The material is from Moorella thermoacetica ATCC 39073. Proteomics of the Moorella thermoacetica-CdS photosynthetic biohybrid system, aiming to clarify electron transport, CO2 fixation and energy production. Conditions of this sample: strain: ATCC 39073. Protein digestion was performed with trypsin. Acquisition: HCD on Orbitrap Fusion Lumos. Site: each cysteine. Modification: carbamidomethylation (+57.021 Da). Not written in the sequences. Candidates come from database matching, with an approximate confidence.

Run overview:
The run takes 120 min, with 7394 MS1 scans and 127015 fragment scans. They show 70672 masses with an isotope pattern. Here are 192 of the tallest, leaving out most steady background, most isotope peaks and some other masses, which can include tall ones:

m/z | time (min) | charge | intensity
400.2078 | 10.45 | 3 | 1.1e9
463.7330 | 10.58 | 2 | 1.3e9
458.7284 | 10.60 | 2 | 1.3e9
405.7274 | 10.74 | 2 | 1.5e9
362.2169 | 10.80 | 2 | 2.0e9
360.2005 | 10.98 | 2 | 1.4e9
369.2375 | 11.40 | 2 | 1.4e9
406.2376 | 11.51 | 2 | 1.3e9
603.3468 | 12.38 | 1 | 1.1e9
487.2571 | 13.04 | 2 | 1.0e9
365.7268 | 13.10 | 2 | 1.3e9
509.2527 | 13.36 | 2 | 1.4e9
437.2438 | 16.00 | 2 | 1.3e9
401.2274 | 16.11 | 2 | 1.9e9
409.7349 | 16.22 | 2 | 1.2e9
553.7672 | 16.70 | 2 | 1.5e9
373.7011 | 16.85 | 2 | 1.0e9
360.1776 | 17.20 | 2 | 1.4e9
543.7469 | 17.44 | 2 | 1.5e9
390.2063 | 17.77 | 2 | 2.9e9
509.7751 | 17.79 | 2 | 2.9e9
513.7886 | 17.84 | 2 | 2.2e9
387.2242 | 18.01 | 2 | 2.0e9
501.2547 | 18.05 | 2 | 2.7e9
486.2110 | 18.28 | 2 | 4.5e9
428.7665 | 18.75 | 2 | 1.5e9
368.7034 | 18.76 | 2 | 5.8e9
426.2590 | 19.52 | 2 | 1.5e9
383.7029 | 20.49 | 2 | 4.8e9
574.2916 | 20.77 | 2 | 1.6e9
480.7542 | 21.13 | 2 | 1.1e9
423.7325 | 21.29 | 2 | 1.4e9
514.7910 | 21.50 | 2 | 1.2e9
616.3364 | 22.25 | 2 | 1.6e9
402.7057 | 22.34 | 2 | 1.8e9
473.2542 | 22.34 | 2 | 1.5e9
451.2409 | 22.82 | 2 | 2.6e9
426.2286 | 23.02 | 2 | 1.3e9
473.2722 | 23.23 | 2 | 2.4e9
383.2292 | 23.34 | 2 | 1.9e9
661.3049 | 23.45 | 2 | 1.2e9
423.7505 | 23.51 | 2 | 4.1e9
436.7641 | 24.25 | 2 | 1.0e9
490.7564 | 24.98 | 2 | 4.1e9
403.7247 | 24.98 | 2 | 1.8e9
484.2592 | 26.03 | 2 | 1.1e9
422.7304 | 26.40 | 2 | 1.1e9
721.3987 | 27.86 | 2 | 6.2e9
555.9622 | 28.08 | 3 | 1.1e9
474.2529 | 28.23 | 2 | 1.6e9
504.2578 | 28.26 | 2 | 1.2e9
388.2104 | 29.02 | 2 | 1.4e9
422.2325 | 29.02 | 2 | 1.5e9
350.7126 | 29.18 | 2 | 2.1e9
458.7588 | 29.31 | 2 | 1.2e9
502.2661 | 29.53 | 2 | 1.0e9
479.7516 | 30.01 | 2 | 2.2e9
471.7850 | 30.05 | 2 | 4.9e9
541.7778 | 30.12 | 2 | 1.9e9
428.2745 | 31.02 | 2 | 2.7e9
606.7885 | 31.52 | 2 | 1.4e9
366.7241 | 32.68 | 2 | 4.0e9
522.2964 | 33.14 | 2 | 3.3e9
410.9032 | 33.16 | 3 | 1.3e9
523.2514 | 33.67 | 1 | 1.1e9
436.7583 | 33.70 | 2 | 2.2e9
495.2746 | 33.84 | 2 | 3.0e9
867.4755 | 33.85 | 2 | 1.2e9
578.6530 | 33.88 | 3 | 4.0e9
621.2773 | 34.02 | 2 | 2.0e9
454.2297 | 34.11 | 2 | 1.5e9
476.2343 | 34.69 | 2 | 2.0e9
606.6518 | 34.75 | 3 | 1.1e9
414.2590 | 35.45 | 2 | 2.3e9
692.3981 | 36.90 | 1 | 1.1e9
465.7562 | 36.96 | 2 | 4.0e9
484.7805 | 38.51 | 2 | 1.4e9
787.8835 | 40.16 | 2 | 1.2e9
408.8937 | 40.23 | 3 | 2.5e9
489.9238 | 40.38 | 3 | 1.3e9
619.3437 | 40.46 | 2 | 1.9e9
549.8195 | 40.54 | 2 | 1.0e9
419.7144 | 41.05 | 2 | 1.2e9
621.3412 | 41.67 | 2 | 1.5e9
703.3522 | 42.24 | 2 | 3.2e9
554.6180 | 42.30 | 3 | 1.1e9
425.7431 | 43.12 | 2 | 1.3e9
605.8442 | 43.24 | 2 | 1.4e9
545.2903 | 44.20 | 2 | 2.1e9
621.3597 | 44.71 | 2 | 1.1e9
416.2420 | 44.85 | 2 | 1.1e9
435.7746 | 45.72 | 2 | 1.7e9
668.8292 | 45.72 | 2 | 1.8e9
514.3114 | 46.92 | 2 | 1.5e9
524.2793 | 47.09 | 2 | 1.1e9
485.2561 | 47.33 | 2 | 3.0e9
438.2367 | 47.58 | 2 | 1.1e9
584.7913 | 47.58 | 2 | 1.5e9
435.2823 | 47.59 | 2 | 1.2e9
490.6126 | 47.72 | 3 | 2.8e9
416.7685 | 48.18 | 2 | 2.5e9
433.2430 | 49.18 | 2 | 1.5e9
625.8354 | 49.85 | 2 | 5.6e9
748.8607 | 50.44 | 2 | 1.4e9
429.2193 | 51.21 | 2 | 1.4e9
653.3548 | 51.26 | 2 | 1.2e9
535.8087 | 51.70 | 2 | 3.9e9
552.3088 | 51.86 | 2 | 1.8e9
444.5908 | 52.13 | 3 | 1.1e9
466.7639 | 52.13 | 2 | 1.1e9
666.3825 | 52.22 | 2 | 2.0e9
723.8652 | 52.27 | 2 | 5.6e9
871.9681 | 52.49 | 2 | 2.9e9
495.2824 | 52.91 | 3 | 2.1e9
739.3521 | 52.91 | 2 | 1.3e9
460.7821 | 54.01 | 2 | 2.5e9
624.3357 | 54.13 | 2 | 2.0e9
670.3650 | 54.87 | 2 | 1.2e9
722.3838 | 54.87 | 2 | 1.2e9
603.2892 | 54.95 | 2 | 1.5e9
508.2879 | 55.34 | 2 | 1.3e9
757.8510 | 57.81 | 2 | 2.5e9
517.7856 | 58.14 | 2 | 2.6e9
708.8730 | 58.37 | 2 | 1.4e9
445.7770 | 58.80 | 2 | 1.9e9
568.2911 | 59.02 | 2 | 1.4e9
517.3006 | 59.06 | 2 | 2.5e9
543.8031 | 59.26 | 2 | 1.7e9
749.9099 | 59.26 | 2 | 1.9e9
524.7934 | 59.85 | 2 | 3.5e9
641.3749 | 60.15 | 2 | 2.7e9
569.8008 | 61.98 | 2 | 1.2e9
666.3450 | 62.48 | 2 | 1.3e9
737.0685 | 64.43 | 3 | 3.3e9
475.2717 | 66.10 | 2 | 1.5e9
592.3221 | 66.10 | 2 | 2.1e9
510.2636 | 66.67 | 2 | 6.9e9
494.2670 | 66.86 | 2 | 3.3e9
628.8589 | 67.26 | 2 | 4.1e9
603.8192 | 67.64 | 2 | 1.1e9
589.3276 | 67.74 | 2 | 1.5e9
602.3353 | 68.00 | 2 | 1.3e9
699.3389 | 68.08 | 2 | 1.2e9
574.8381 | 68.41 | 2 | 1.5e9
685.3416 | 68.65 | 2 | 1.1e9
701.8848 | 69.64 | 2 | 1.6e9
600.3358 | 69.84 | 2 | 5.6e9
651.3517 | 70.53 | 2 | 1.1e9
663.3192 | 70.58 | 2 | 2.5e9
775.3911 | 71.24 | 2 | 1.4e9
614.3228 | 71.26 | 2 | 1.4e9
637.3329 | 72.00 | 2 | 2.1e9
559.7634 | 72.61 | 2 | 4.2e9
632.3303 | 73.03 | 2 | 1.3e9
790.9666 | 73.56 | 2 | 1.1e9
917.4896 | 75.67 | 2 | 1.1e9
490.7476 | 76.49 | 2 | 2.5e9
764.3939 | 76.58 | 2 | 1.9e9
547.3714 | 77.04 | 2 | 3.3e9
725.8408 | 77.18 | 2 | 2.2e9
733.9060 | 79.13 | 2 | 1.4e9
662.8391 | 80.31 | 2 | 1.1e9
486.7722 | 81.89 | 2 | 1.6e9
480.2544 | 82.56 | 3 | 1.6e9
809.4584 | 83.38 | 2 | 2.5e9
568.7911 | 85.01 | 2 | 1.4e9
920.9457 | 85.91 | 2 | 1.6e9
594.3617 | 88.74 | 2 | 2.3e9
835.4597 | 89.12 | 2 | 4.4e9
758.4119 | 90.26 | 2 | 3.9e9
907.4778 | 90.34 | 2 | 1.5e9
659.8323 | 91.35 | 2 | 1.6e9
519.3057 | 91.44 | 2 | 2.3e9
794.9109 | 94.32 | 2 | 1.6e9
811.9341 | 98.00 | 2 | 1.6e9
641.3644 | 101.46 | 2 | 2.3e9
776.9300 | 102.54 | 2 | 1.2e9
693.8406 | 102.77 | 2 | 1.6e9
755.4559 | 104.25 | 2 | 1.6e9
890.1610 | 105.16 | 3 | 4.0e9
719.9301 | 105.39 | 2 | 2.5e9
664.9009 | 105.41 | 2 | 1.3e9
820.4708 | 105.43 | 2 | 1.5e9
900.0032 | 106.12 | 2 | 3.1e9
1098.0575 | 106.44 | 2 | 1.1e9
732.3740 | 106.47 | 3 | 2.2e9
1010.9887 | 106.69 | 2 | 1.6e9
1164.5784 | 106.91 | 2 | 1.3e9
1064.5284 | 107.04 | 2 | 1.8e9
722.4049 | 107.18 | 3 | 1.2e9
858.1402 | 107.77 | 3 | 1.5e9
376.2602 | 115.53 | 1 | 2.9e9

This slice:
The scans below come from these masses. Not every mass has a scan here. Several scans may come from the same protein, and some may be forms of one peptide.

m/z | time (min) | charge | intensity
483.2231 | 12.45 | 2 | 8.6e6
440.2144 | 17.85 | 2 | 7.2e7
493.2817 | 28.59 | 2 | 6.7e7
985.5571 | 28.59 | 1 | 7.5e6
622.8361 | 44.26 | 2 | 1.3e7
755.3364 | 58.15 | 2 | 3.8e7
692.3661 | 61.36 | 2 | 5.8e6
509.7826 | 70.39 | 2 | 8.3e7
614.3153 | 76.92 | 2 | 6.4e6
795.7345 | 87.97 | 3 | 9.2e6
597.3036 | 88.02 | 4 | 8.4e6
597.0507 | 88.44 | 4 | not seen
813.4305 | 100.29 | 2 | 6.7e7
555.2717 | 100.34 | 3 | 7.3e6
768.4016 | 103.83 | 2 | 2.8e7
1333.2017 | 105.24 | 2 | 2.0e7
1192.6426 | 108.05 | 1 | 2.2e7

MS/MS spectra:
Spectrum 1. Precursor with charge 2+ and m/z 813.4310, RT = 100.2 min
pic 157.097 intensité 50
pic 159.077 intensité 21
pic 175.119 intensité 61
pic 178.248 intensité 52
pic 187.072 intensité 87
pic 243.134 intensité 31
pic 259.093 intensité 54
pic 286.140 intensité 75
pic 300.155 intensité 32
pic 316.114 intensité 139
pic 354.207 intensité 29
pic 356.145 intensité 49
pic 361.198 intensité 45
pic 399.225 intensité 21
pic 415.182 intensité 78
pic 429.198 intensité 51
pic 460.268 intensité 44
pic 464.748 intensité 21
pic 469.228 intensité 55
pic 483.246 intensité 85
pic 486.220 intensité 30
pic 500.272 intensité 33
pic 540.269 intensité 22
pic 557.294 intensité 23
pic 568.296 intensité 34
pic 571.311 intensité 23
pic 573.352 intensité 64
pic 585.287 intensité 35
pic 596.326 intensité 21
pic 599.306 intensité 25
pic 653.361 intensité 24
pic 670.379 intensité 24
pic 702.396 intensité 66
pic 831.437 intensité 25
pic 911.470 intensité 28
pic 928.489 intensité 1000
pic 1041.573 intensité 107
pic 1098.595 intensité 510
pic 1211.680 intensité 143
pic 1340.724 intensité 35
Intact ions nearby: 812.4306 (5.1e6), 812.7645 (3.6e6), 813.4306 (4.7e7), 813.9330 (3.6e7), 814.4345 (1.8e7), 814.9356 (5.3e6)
Fragment ions: 157.097 -> b2, 159.077 -> int(GE-28), 175.119 -> y1, 187.072 -> int(GE), 243.134 -> int(EL), 259.093 -> int(EE), 286.140 -> b3, 300.155 -> int(ELG), 316.114 -> int(GEE), 356.145 -> int(PEE), 361.198 -> y2, 415.182 -> b4, 429.198 -> int(GEEL), 460.268 -> y3, 464.748 -> y7^2, 469.228 -> int(LPEE), 557.294 -> a6, 568.296 -> int(PEEIV), 573.352 -> y4, 585.287 -> b6, 702.396 -> y5, 831.437 -> y6, 911.470 -> y7-17, 928.489 -> y7, 1041.573 -> y8, 1098.595 -> y9, 1211.680 -> y10, 1340.724 -> y11
Proposed peptide: VGEELGLPEEIVWR, probability 0.99
Source protein: GMP synthase [glutamine-hydrolyzing] (guaA, Q2RGP2)

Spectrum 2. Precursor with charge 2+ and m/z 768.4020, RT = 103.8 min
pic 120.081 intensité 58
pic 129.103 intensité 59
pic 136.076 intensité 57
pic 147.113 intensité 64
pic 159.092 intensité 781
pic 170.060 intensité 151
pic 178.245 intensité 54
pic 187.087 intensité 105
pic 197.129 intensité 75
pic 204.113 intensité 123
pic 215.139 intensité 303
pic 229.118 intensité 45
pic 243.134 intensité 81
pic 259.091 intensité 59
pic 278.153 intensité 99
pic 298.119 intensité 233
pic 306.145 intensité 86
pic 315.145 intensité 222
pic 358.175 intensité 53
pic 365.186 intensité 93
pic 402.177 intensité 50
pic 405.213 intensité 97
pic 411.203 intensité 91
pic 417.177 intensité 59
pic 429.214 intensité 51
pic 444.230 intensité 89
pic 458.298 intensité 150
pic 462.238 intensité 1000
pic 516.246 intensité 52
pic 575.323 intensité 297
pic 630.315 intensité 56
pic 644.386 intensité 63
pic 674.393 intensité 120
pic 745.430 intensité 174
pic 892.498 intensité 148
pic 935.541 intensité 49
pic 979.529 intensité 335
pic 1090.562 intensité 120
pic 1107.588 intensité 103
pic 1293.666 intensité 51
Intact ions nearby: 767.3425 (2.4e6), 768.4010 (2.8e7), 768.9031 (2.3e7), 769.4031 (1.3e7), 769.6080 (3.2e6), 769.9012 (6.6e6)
Fragment ions: 120.081 -> Imm-F, 129.103 -> y1-18, 147.113 -> y1, 159.092 -> Imm-W, 215.139 -> a2, 243.134 -> b2, 278.153 -> y2, 306.145 -> int(SFA), 315.145 -> int(WQ), 365.186 -> y3, 402.177 -> int(WQS), 405.213 -> int(SFAV), 411.203 -> b3-18, 429.214 -> b3, 444.230 -> y4-18, 462.238 -> y4, 575.323 -> y5, 674.393 -> y6, 745.430 -> y7, 892.498 -> y8, 979.529 -> y9, 1090.562 -> y10-17, 1107.588 -> y10, 1293.666 -> y11
Proposed peptide: EIWQSFAVLPSMK, probability 0.99
Source protein: GMP synthase [glutamine-hydrolyzing] (guaA, Q2RGP2)

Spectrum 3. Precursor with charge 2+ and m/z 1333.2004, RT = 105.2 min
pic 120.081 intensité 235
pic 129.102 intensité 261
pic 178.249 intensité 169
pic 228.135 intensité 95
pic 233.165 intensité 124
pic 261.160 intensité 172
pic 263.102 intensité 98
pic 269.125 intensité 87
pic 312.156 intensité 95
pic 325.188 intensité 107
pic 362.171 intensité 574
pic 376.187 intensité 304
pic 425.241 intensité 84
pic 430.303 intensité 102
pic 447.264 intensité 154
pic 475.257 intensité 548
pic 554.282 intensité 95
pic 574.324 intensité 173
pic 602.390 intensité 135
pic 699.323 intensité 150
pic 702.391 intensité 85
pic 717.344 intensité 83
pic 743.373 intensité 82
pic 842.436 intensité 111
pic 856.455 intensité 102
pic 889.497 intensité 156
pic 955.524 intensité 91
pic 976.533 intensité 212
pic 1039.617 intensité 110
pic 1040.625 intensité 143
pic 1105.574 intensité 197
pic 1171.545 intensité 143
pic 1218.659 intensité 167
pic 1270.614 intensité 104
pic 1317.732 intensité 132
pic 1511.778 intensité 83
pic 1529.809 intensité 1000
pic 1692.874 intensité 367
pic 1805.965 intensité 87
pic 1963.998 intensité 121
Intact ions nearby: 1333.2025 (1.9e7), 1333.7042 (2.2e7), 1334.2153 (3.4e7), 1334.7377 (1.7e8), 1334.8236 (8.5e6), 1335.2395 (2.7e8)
Fragment ions: 120.081 -> Imm-F, 129.102 -> y1-18, 228.135 -> int(VQ), 233.165 -> int(FL-28), 261.160 -> int(FL), 263.102 -> int(DF), 312.156 -> int(PDV), 362.171 -> b3, 376.187 -> int(DFL), 425.241 -> int(PDVI), 430.303 -> y4, 447.264 -> a4, 475.257 -> b4, 554.282 -> int(PDVIE), 574.324 -> b5, 602.390 -> y6, 702.391 -> b6, 842.436 -> b8-18, 889.497 -> y9, 955.524 -> b9-18, 976.533 -> y10, 1105.574 -> y11, 1218.659 -> y12, 1317.732 -> y13, 1529.809 -> y15, 1692.874 -> y16, 1805.965 -> y17
Proposed peptide: VDFLVQGTLYPDVIESGTETAAVIK, probability 0.99
Source protein: GMP synthase [glutamine-hydrolyzing] (guaA, Q2RGP2)

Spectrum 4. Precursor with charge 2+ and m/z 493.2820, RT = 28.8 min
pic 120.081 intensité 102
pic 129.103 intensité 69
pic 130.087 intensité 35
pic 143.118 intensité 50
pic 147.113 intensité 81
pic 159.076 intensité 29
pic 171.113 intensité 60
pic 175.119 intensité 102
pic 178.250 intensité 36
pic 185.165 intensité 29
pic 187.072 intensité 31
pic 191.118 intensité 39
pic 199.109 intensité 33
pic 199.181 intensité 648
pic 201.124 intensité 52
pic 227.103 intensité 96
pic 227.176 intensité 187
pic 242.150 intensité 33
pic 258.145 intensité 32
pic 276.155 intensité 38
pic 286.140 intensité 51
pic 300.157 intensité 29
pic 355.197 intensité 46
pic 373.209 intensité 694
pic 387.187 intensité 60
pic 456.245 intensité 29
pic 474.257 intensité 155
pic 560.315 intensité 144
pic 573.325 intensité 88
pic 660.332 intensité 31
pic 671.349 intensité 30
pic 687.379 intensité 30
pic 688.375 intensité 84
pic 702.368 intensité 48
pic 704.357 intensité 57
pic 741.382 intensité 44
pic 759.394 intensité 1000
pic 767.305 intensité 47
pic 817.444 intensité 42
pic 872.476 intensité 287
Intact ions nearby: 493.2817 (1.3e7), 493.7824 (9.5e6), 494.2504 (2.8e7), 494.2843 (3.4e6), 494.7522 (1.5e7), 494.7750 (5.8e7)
Fragment ions: 129.103 -> y1-18, 130.087 -> y1-17, 143.118 -> int(LG-28), 147.113 -> y1, 159.076 -> int(GE-28), 171.113 -> int(LG), 187.072 -> int(GE), 199.109 -> int(TP), 199.181 -> a2, 201.124 -> int(VT), 227.103 -> int(PE), 227.176 -> b2, 258.145 -> y2-18, 276.155 -> y2, 286.140 -> int(GEV), 300.157 -> int(LGE), 355.197 -> y3-18, 373.209 -> y3, 387.187 -> int(GEVT), 456.245 -> y4-18, 474.257 -> y4, 573.325 -> y5, 702.368 -> y6, 741.382 -> y7-18, 759.394 -> y7, 872.476 -> y8
Proposed peptide: ILGEVTPEK, probability 0.99
Source protein: GMP synthase [glutamine-hydrolyzing] (guaA, Q2RGP2)

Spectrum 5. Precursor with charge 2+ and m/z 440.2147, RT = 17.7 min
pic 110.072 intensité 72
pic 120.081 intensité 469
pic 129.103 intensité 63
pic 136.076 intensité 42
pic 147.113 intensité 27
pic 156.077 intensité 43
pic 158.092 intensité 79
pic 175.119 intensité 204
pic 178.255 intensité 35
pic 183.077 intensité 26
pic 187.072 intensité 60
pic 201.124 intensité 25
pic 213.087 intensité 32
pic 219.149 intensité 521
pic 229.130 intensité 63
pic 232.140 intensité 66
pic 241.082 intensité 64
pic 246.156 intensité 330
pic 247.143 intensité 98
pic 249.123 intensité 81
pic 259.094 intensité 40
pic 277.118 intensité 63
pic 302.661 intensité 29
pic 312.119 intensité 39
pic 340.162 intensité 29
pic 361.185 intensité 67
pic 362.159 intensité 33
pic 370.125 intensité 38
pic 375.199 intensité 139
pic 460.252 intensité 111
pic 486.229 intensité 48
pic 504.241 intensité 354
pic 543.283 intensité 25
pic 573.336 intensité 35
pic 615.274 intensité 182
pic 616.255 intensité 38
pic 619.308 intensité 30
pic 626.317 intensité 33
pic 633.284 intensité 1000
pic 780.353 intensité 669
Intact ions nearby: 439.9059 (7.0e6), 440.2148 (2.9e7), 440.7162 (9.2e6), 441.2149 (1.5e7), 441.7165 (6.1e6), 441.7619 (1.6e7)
Fragment ions: 120.081 -> Imm-F, 158.092 -> y1-17, 175.119 -> y1, 219.149 -> a2, 241.082 -> int(EE-18), 246.156 -> y2, 247.143 -> b2, 249.123 -> int(FE-28), 259.094 -> int(EE), 277.118 -> int(FE), 375.199 -> y3, 486.229 -> y4-18, 504.241 -> y4, 615.274 -> y5-18, 633.284 -> y5, 780.353 -> y6
Proposed peptide: VFEEEAR, probability 0.99
Source protein: GMP synthase [glutamine-hydrolyzing] (guaA, Q2RGP2)

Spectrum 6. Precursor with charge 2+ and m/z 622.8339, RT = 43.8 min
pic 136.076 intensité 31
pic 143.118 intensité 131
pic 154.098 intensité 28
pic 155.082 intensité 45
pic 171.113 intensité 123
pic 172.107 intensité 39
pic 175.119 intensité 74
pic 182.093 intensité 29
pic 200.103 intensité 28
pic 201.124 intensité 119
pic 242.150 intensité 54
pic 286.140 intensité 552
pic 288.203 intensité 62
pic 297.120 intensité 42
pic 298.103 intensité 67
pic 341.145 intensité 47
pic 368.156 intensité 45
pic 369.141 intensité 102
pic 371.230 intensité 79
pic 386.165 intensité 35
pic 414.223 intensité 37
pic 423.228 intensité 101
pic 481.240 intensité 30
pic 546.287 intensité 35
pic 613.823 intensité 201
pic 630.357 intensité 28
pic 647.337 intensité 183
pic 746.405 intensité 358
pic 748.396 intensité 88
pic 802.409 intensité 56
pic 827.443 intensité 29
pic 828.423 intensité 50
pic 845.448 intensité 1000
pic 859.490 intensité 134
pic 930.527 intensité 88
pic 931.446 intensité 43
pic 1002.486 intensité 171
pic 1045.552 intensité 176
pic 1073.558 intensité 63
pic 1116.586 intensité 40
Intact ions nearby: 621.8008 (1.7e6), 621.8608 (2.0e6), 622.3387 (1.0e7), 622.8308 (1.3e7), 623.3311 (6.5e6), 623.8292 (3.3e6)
Fragment ions: 172.107 -> a2, 175.119 -> y1, 182.093 -> b2-18, 200.103 -> b2, 288.203 -> y2, 297.120 -> b3-18, 298.103 -> b3-17, 368.156 -> b4-18, 369.141 -> b4-17, 386.165 -> b4, 481.240 -> b5-18, 546.287 -> y4, 613.823 -> prec-18^2, 647.337 -> y5, 746.405 -> y6, 859.490 -> y7, 930.527 -> y8, 1045.552 -> y9, 1116.586 -> y10
Proposed peptide: QADAIVTEEIR, probability 0.90
Source protein: GMP synthase [glutamine-hydrolyzing] (guaA, Q2RGP2)
Likely co-fragmented peptide: IQAEGDEAVGVR, charge 2, m/z 622.32; its peaks: 242.150 -> b2, 630.357 -> y6, 802.409 -> y8, 931.446 -> y9, 1002.486 -> y10

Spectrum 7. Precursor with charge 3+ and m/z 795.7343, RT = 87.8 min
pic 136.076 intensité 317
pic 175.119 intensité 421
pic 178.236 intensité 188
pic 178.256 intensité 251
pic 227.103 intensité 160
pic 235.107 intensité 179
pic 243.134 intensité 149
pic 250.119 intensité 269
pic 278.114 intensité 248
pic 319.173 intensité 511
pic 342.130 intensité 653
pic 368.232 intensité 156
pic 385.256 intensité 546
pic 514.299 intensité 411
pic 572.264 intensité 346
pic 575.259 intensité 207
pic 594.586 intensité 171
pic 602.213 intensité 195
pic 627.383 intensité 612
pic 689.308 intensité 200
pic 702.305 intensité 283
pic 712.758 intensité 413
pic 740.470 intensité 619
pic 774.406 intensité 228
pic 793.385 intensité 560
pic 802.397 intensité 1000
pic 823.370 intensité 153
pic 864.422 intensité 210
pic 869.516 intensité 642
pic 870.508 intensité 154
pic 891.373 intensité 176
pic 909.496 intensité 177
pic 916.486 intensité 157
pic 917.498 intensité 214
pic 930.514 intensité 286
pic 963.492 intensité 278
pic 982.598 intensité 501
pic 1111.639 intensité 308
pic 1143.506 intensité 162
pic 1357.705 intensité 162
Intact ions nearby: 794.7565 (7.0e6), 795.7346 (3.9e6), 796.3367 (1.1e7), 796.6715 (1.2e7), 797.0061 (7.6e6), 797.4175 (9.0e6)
Fragment ions: 175.119 -> y1, 227.103 -> int(PE), 243.134 -> int(EL), 342.130 -> int(PED), 368.232 -> y3-17, 385.256 -> y3, 514.299 -> y4, 572.264 -> b11^2, 602.213 -> int(PEDME), 627.383 -> y5, 689.308 -> b7, 702.305 -> b13^2, 740.470 -> y6, 774.406 -> a8, 802.397 -> b8, 823.370 -> b15^2, 869.516 -> y7, 982.598 -> y8, 1111.639 -> y9, 1357.705 -> y11
Proposed peptide: SHHNVGGLPEDMELELIEPLR, probability 0.99
Source protein: GMP synthase [glutamine-hydrolyzing] (guaA, Q2RGP2)

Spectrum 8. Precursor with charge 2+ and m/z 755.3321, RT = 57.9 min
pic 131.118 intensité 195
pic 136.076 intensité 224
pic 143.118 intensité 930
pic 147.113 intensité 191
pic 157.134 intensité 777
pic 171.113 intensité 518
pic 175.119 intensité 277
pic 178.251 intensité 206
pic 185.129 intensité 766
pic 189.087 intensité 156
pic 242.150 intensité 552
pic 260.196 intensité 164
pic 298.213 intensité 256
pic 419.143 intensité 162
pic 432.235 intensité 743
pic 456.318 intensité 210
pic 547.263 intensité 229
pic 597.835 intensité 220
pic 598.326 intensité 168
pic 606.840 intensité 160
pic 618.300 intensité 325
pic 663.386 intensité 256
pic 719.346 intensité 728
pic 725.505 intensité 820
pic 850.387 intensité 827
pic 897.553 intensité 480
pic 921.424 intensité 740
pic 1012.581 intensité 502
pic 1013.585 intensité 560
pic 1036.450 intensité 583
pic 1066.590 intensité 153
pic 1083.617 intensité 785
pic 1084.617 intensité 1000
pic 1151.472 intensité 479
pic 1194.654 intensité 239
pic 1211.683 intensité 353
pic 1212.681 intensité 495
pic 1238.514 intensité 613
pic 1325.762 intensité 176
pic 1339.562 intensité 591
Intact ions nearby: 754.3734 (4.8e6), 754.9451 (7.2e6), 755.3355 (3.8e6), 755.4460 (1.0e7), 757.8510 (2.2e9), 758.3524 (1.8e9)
Fragment ions: 143.118 -> a2, 171.113 -> b2, 175.119 -> y1, 189.087 -> int(TS), 419.143 -> int(TSDD), 432.235 -> y3, 547.263 -> y4, 618.300 -> y5, 719.346 -> y6, 850.387 -> y7, 921.424 -> y8, 1036.450 -> y9, 1151.472 -> y10, 1238.514 -> y11, 1339.562 -> y12
Proposed peptide: AVTSDDAMTADWAR, probability 0.90
Source protein: GMP synthase [glutamine-hydrolyzing] (guaA, Q2RGP2)

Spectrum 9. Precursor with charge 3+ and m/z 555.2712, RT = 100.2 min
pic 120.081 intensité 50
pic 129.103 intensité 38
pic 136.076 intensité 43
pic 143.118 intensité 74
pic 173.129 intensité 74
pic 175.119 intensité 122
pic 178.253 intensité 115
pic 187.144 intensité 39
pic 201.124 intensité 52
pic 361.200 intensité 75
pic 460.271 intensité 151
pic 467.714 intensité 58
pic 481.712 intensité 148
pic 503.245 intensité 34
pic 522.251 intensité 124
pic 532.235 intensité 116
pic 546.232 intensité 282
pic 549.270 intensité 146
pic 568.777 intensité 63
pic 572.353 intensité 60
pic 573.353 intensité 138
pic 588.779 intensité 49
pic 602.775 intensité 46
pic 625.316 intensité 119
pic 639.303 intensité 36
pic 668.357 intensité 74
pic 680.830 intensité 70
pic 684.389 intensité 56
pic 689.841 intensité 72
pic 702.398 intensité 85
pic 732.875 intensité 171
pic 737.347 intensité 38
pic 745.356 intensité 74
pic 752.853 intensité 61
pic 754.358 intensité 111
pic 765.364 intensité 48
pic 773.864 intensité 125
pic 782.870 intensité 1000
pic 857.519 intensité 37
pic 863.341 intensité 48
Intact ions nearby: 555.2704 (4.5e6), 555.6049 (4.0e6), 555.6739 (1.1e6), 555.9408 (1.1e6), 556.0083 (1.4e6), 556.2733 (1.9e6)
Relative to scan 1, this peptide measures about 37.94 Da heavier. Shared peaks include that scan's y1, y2, y3, y4 and y5.
Fragment ions: 129.103 -> a2, 175.119 -> y1, 361.200 -> y2, 460.271 -> y3, 503.245 -> y12^3, 522.251 -> y13^3, 549.270 -> prec-18^3, 568.777 -> y9^2, 573.353 -> y4, 625.316 -> y10^2, 680.830 -> y11-18^2, 684.389 -> y5-18, 689.841 -> y11^2, 702.398 -> y5, 745.356 -> y12-18^2, 754.358 -> y12^2, 773.864 -> y13-18^2, 782.870 -> y13^2
Proposed peptide: VGEELGLPEEIVWR + a calcium ion in place of two protons (+37.947 Da) (site open), probability 0.90
Source protein: GMP synthase [glutamine-hydrolyzing] (guaA, Q2RGP2)

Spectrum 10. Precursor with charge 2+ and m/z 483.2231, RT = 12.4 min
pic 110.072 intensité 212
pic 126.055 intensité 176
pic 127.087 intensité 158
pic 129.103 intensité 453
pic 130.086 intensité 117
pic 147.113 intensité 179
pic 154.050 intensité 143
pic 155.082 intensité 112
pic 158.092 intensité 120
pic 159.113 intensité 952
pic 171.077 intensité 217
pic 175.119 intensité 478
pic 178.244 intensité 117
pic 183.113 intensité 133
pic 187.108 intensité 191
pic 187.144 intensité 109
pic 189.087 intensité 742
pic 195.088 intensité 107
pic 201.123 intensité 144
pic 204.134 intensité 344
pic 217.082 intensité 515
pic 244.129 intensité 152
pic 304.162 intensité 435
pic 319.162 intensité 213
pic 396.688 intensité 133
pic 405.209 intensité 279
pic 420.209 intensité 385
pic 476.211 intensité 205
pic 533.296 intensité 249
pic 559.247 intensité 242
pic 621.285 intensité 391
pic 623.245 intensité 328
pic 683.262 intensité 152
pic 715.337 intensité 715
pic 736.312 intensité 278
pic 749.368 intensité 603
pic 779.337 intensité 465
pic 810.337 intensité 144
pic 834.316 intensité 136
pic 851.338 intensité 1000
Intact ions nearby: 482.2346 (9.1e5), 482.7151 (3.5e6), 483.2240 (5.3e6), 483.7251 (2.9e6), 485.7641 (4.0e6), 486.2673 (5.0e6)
Fragment ions: 158.092 -> y1-17, 159.113 -> a2, 175.119 -> y1, 187.108 -> b2, 244.129 -> b3, 304.162 -> y2, 476.211 -> y4, 559.247 -> y5-64, 623.245 -> y5, 715.337 -> y7-64, 779.337 -> y7
Proposed peptide: SVGVM[Oxidation]GDER, probability 0.99
Source protein: GMP synthase [glutamine-hydrolyzing] (guaA, Q2RGP2)
Likely co-fragmented peptide: IDDTDTER, charge 2, m/z 482.71; its peaks: 405.209 -> y3, 621.285 -> y5, 736.312 -> y6, 851.338 -> y7

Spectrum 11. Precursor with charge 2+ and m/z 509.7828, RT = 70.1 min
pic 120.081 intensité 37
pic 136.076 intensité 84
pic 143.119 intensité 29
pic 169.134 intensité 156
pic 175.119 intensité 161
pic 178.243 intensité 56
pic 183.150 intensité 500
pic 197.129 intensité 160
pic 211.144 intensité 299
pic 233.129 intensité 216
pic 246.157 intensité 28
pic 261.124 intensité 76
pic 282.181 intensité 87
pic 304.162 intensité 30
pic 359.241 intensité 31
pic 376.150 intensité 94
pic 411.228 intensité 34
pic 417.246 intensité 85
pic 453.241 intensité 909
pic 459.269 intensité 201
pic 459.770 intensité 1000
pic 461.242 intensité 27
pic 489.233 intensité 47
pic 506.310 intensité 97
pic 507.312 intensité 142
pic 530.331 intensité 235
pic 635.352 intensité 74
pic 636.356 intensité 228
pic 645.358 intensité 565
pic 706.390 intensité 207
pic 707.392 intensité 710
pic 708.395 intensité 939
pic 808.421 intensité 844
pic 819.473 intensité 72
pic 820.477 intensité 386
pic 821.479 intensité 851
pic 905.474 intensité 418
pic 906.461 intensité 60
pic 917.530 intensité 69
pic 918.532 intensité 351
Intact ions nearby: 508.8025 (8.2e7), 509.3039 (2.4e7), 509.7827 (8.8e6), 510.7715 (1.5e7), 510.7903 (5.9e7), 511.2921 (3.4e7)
Fragment ions: 136.076 -> Imm-Y, 175.119 -> y1, 183.150 -> a2, 211.144 -> b2, 304.162 -> y2, 376.150 -> int(PYD), 417.246 -> y3, 453.241 -> y7^2, 461.242 -> a4, 489.233 -> b4, 530.331 -> y4, 645.358 -> y5, 808.421 -> y6, 905.474 -> y7
Proposed peptide: LPYDLLER, probability 0.99
Source protein: GMP synthase [glutamine-hydrolyzing] (guaA, Q2RGP2)
Likely co-fragmented peptide: VPLAEFIAR, charge 2, m/z 508.30; its peaks: 197.129 -> b2, 246.157 -> y2, 359.241 -> y3, 506.310 -> y4, 635.352 -> y5, 706.390 -> y6, 819.473 -> y7

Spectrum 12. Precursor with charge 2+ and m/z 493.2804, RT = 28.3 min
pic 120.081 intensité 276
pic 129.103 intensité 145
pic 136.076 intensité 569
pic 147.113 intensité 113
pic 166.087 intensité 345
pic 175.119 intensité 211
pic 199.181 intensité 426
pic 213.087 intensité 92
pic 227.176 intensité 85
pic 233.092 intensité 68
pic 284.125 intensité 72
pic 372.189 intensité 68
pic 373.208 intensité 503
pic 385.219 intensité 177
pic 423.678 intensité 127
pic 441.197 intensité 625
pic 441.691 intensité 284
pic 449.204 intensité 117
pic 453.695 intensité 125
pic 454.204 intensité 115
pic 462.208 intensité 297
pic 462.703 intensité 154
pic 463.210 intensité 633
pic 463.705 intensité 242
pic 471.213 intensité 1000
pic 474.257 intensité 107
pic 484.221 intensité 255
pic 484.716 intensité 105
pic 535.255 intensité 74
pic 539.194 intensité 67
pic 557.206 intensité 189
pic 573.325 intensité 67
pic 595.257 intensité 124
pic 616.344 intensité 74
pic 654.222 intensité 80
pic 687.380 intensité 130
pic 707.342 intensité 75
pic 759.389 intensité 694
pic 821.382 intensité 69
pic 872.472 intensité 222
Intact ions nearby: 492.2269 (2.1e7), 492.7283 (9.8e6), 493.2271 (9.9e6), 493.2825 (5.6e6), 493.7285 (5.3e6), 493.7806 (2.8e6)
The same precursor as scan 4 and at about the same time. Recurring here: that scan's b2, y1, y3, y4, y5, y7 and y8.
Fragment ions: 129.103 -> y1-18, 147.113 -> y1, 199.181 -> a2, 227.176 -> b2, 373.208 -> y3, 474.257 -> y4, 573.325 -> y5, 759.389 -> y7, 872.472 -> y8
Proposed peptide: ILGEVTPEK, probability 0.99
Source protein: GMP synthase [glutamine-hydrolyzing] (guaA, Q2RGP2)

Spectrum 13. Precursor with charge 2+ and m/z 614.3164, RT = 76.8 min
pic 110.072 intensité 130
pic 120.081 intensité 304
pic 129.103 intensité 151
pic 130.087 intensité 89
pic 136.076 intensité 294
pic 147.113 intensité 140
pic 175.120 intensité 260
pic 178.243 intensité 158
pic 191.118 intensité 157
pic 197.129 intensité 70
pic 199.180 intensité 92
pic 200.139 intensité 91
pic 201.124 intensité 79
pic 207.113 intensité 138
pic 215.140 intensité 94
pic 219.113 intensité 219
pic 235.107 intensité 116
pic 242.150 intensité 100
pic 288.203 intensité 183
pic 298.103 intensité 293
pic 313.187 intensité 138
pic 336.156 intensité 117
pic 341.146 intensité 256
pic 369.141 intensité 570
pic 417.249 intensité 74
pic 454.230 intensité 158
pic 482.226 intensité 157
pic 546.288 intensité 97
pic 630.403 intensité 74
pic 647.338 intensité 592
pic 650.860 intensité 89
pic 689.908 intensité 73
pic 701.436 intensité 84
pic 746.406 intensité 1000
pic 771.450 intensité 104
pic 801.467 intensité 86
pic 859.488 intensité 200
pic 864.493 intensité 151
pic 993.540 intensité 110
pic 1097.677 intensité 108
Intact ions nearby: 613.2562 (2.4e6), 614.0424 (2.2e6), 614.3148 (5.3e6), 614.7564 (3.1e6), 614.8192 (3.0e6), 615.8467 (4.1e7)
Relative to scan 6, the neutral mass is about 17.03 Da lighter. The peaks in common include that scan's y1, y2, y4, y5, y6 and y7.
Fragment ions: 175.120 -> y1, 201.124 -> int(VT), 288.203 -> y2, 298.103 -> b3, 341.146 -> a4, 369.141 -> b4, 417.249 -> y3, 454.230 -> a5, 482.226 -> b5, 546.288 -> y4, 647.338 -> y5, 746.406 -> y6, 859.488 -> y7
Proposed peptide: [Gln->pyro-Glu]-QADAIVTEEIR, probability 0.99
Source protein: GMP synthase [glutamine-hydrolyzing] (guaA, Q2RGP2)

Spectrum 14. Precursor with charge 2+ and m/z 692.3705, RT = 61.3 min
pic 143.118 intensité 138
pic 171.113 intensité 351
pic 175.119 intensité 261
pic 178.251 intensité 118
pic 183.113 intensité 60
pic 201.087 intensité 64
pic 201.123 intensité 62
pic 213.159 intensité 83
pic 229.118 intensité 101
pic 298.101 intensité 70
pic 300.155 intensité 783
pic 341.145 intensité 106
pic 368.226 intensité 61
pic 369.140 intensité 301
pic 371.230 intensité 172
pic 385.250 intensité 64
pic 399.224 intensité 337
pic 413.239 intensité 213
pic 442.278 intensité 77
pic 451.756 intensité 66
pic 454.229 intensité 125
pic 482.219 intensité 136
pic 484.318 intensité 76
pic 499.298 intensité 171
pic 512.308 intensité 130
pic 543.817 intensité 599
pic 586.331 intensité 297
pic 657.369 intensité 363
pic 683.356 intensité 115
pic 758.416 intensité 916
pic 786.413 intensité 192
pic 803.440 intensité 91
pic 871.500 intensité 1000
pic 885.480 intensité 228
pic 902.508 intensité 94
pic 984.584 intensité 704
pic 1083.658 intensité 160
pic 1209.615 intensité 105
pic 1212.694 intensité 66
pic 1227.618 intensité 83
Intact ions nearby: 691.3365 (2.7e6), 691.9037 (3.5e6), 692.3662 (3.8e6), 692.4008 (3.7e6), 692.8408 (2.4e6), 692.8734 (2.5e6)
Against scan 13, the neutral mass is about 156.11 Da heavier. Shared peaks include scan 13's b3, b4, b5 and y1. Shifted by that mass: scan 13's y5 to 803.440 (y6 here), y6 to 902.508 (y7 here).
Fragment ions: 175.119 -> y1, 298.101 -> b3, 341.145 -> a4, 369.140 -> b4, 451.756 -> y7^2, 454.229 -> a5, 482.219 -> b5, 499.298 -> y8-18^2, 543.817 -> y9^2, 683.356 -> prec-18^2, 786.413 -> y6-17, 803.440 -> y6, 885.480 -> y7-17, 902.508 -> y7, 1209.615 -> b11
Proposed peptide: [Gln->pyro-Glu]-QADAIVTEEIRR, probability 0.90
Source protein: GMP synthase [glutamine-hydrolyzing] (guaA, Q2RGP2)
Likely co-fragmented peptide: VAEVIITASGGPLR, charge 2, m/z 691.90; its peaks: 171.113 -> b2, 300.155 -> b3, 399.224 -> b4, 442.278 -> y4, 512.308 -> b5, 586.331 -> y6, 657.369 -> y7, 758.416 -> y8, 871.500 -> y9, 984.584 -> y10, 1083.658 -> y11, 1212.694 -> y12

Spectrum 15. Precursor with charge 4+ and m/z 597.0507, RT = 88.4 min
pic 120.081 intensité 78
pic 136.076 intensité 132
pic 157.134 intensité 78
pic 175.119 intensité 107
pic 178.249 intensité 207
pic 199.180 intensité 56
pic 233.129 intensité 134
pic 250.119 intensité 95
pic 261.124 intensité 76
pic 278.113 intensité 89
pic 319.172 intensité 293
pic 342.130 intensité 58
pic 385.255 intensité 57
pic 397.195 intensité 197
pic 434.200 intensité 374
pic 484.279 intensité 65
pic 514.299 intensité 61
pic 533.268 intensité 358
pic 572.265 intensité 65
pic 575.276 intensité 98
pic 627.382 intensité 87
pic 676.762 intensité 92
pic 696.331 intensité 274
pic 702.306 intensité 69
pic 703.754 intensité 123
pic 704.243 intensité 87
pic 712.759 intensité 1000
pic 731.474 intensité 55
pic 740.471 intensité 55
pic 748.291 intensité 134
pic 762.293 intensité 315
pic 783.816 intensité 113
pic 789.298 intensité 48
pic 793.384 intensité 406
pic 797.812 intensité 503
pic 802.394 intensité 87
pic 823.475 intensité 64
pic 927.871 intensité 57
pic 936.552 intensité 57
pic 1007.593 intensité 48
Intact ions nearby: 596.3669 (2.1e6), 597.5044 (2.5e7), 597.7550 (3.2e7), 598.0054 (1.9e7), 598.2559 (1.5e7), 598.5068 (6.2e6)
The same neutral mass as scan 7, at another charge. Recurring here: that scan's b8, b11^2, b13^2, y1, y3, y4, y5 and y6.
Fragment ions: 175.119 -> y1, 385.255 -> y3, 514.299 -> y4, 572.265 -> b11^2, 575.276 -> b5, 627.382 -> y5, 702.306 -> b13^2, 740.471 -> y6, 802.394 -> b8
Proposed peptide: SHHNVGGLPEDMELELIEPLR, probability 0.90
Source protein: GMP synthase [glutamine-hydrolyzing] (guaA, Q2RGP2)

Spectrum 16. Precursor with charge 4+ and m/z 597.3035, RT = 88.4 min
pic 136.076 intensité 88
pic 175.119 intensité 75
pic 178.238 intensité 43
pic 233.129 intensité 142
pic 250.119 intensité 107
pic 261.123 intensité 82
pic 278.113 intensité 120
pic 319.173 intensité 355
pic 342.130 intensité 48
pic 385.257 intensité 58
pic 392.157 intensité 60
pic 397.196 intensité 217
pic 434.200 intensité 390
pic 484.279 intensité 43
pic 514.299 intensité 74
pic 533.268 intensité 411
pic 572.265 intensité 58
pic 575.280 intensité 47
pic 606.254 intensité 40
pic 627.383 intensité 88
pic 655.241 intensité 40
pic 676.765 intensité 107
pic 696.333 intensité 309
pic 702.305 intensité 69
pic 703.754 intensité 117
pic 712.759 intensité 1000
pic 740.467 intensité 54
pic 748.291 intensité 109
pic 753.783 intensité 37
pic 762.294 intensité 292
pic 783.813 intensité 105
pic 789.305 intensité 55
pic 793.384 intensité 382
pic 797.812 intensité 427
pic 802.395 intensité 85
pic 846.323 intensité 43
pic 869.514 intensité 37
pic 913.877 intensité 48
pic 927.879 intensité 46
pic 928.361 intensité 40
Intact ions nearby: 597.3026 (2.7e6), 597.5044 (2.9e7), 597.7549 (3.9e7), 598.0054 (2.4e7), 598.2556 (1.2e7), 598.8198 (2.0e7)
Fragment ions: 175.119 -> y1, 385.257 -> y3, 514.299 -> y4, 572.265 -> b11^2, 627.383 -> y5, 702.305 -> b13^2, 740.467 -> y6, 802.395 -> b8, 869.514 -> y7
Proposed peptide: SHHNVGGLPEDMELELIEPLR isolated at M+1, probability 0.90
Source protein: GMP synthase [glutamine-hydrolyzing] (guaA, Q2RGP2)

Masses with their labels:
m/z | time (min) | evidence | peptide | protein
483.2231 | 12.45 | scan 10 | SVGVM[Oxidation]GDER | guaA
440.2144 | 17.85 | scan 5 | VFEEEAR | guaA
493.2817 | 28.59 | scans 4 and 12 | ILGEVTPEK | guaA
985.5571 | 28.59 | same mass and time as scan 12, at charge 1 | ILGEVTPEK | guaA
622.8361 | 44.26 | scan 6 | QADAIVTEEIR | guaA
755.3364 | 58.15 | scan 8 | AVTSDDAMTADWAR | guaA
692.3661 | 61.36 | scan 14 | [Gln->pyro-Glu]-QADAIVTEEIRR | guaA
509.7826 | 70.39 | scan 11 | LPYDLLER | guaA
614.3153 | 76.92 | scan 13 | [Gln->pyro-Glu]-QADAIVTEEIR | guaA
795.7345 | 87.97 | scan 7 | SHHNVGGLPEDMELELIEPLR | guaA
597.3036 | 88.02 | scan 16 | SHHNVGGLPEDMELELIEPLR isolated at M+1 | guaA
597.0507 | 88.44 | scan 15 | SHHNVGGLPEDMELELIEPLR | guaA
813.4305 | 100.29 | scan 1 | VGEELGLPEEIVWR | guaA
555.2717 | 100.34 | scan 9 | VGEELGLPEEIVWR + a calcium ion in place of two protons (+37.947 Da) (site open) | guaA
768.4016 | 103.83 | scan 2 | EIWQSFAVLPSMK | guaA
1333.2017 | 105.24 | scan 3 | VDFLVQGTLYPDVIESGTETAAVIK | guaA
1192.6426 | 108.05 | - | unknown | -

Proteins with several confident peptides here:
- Scans 1, 2, 3, 4, 5, 6, 7, 8, 9, 10, 11, 12, 13, 14, 15 and 16: 11 peptides of GMP synthase [glutamine-hydrolyzing] (guaA, Q2RGP2). These scans cover residues 312-318, 323-368, 378-391, 403-411, 417-428, 434-455 and 465-486 of its 516 residues.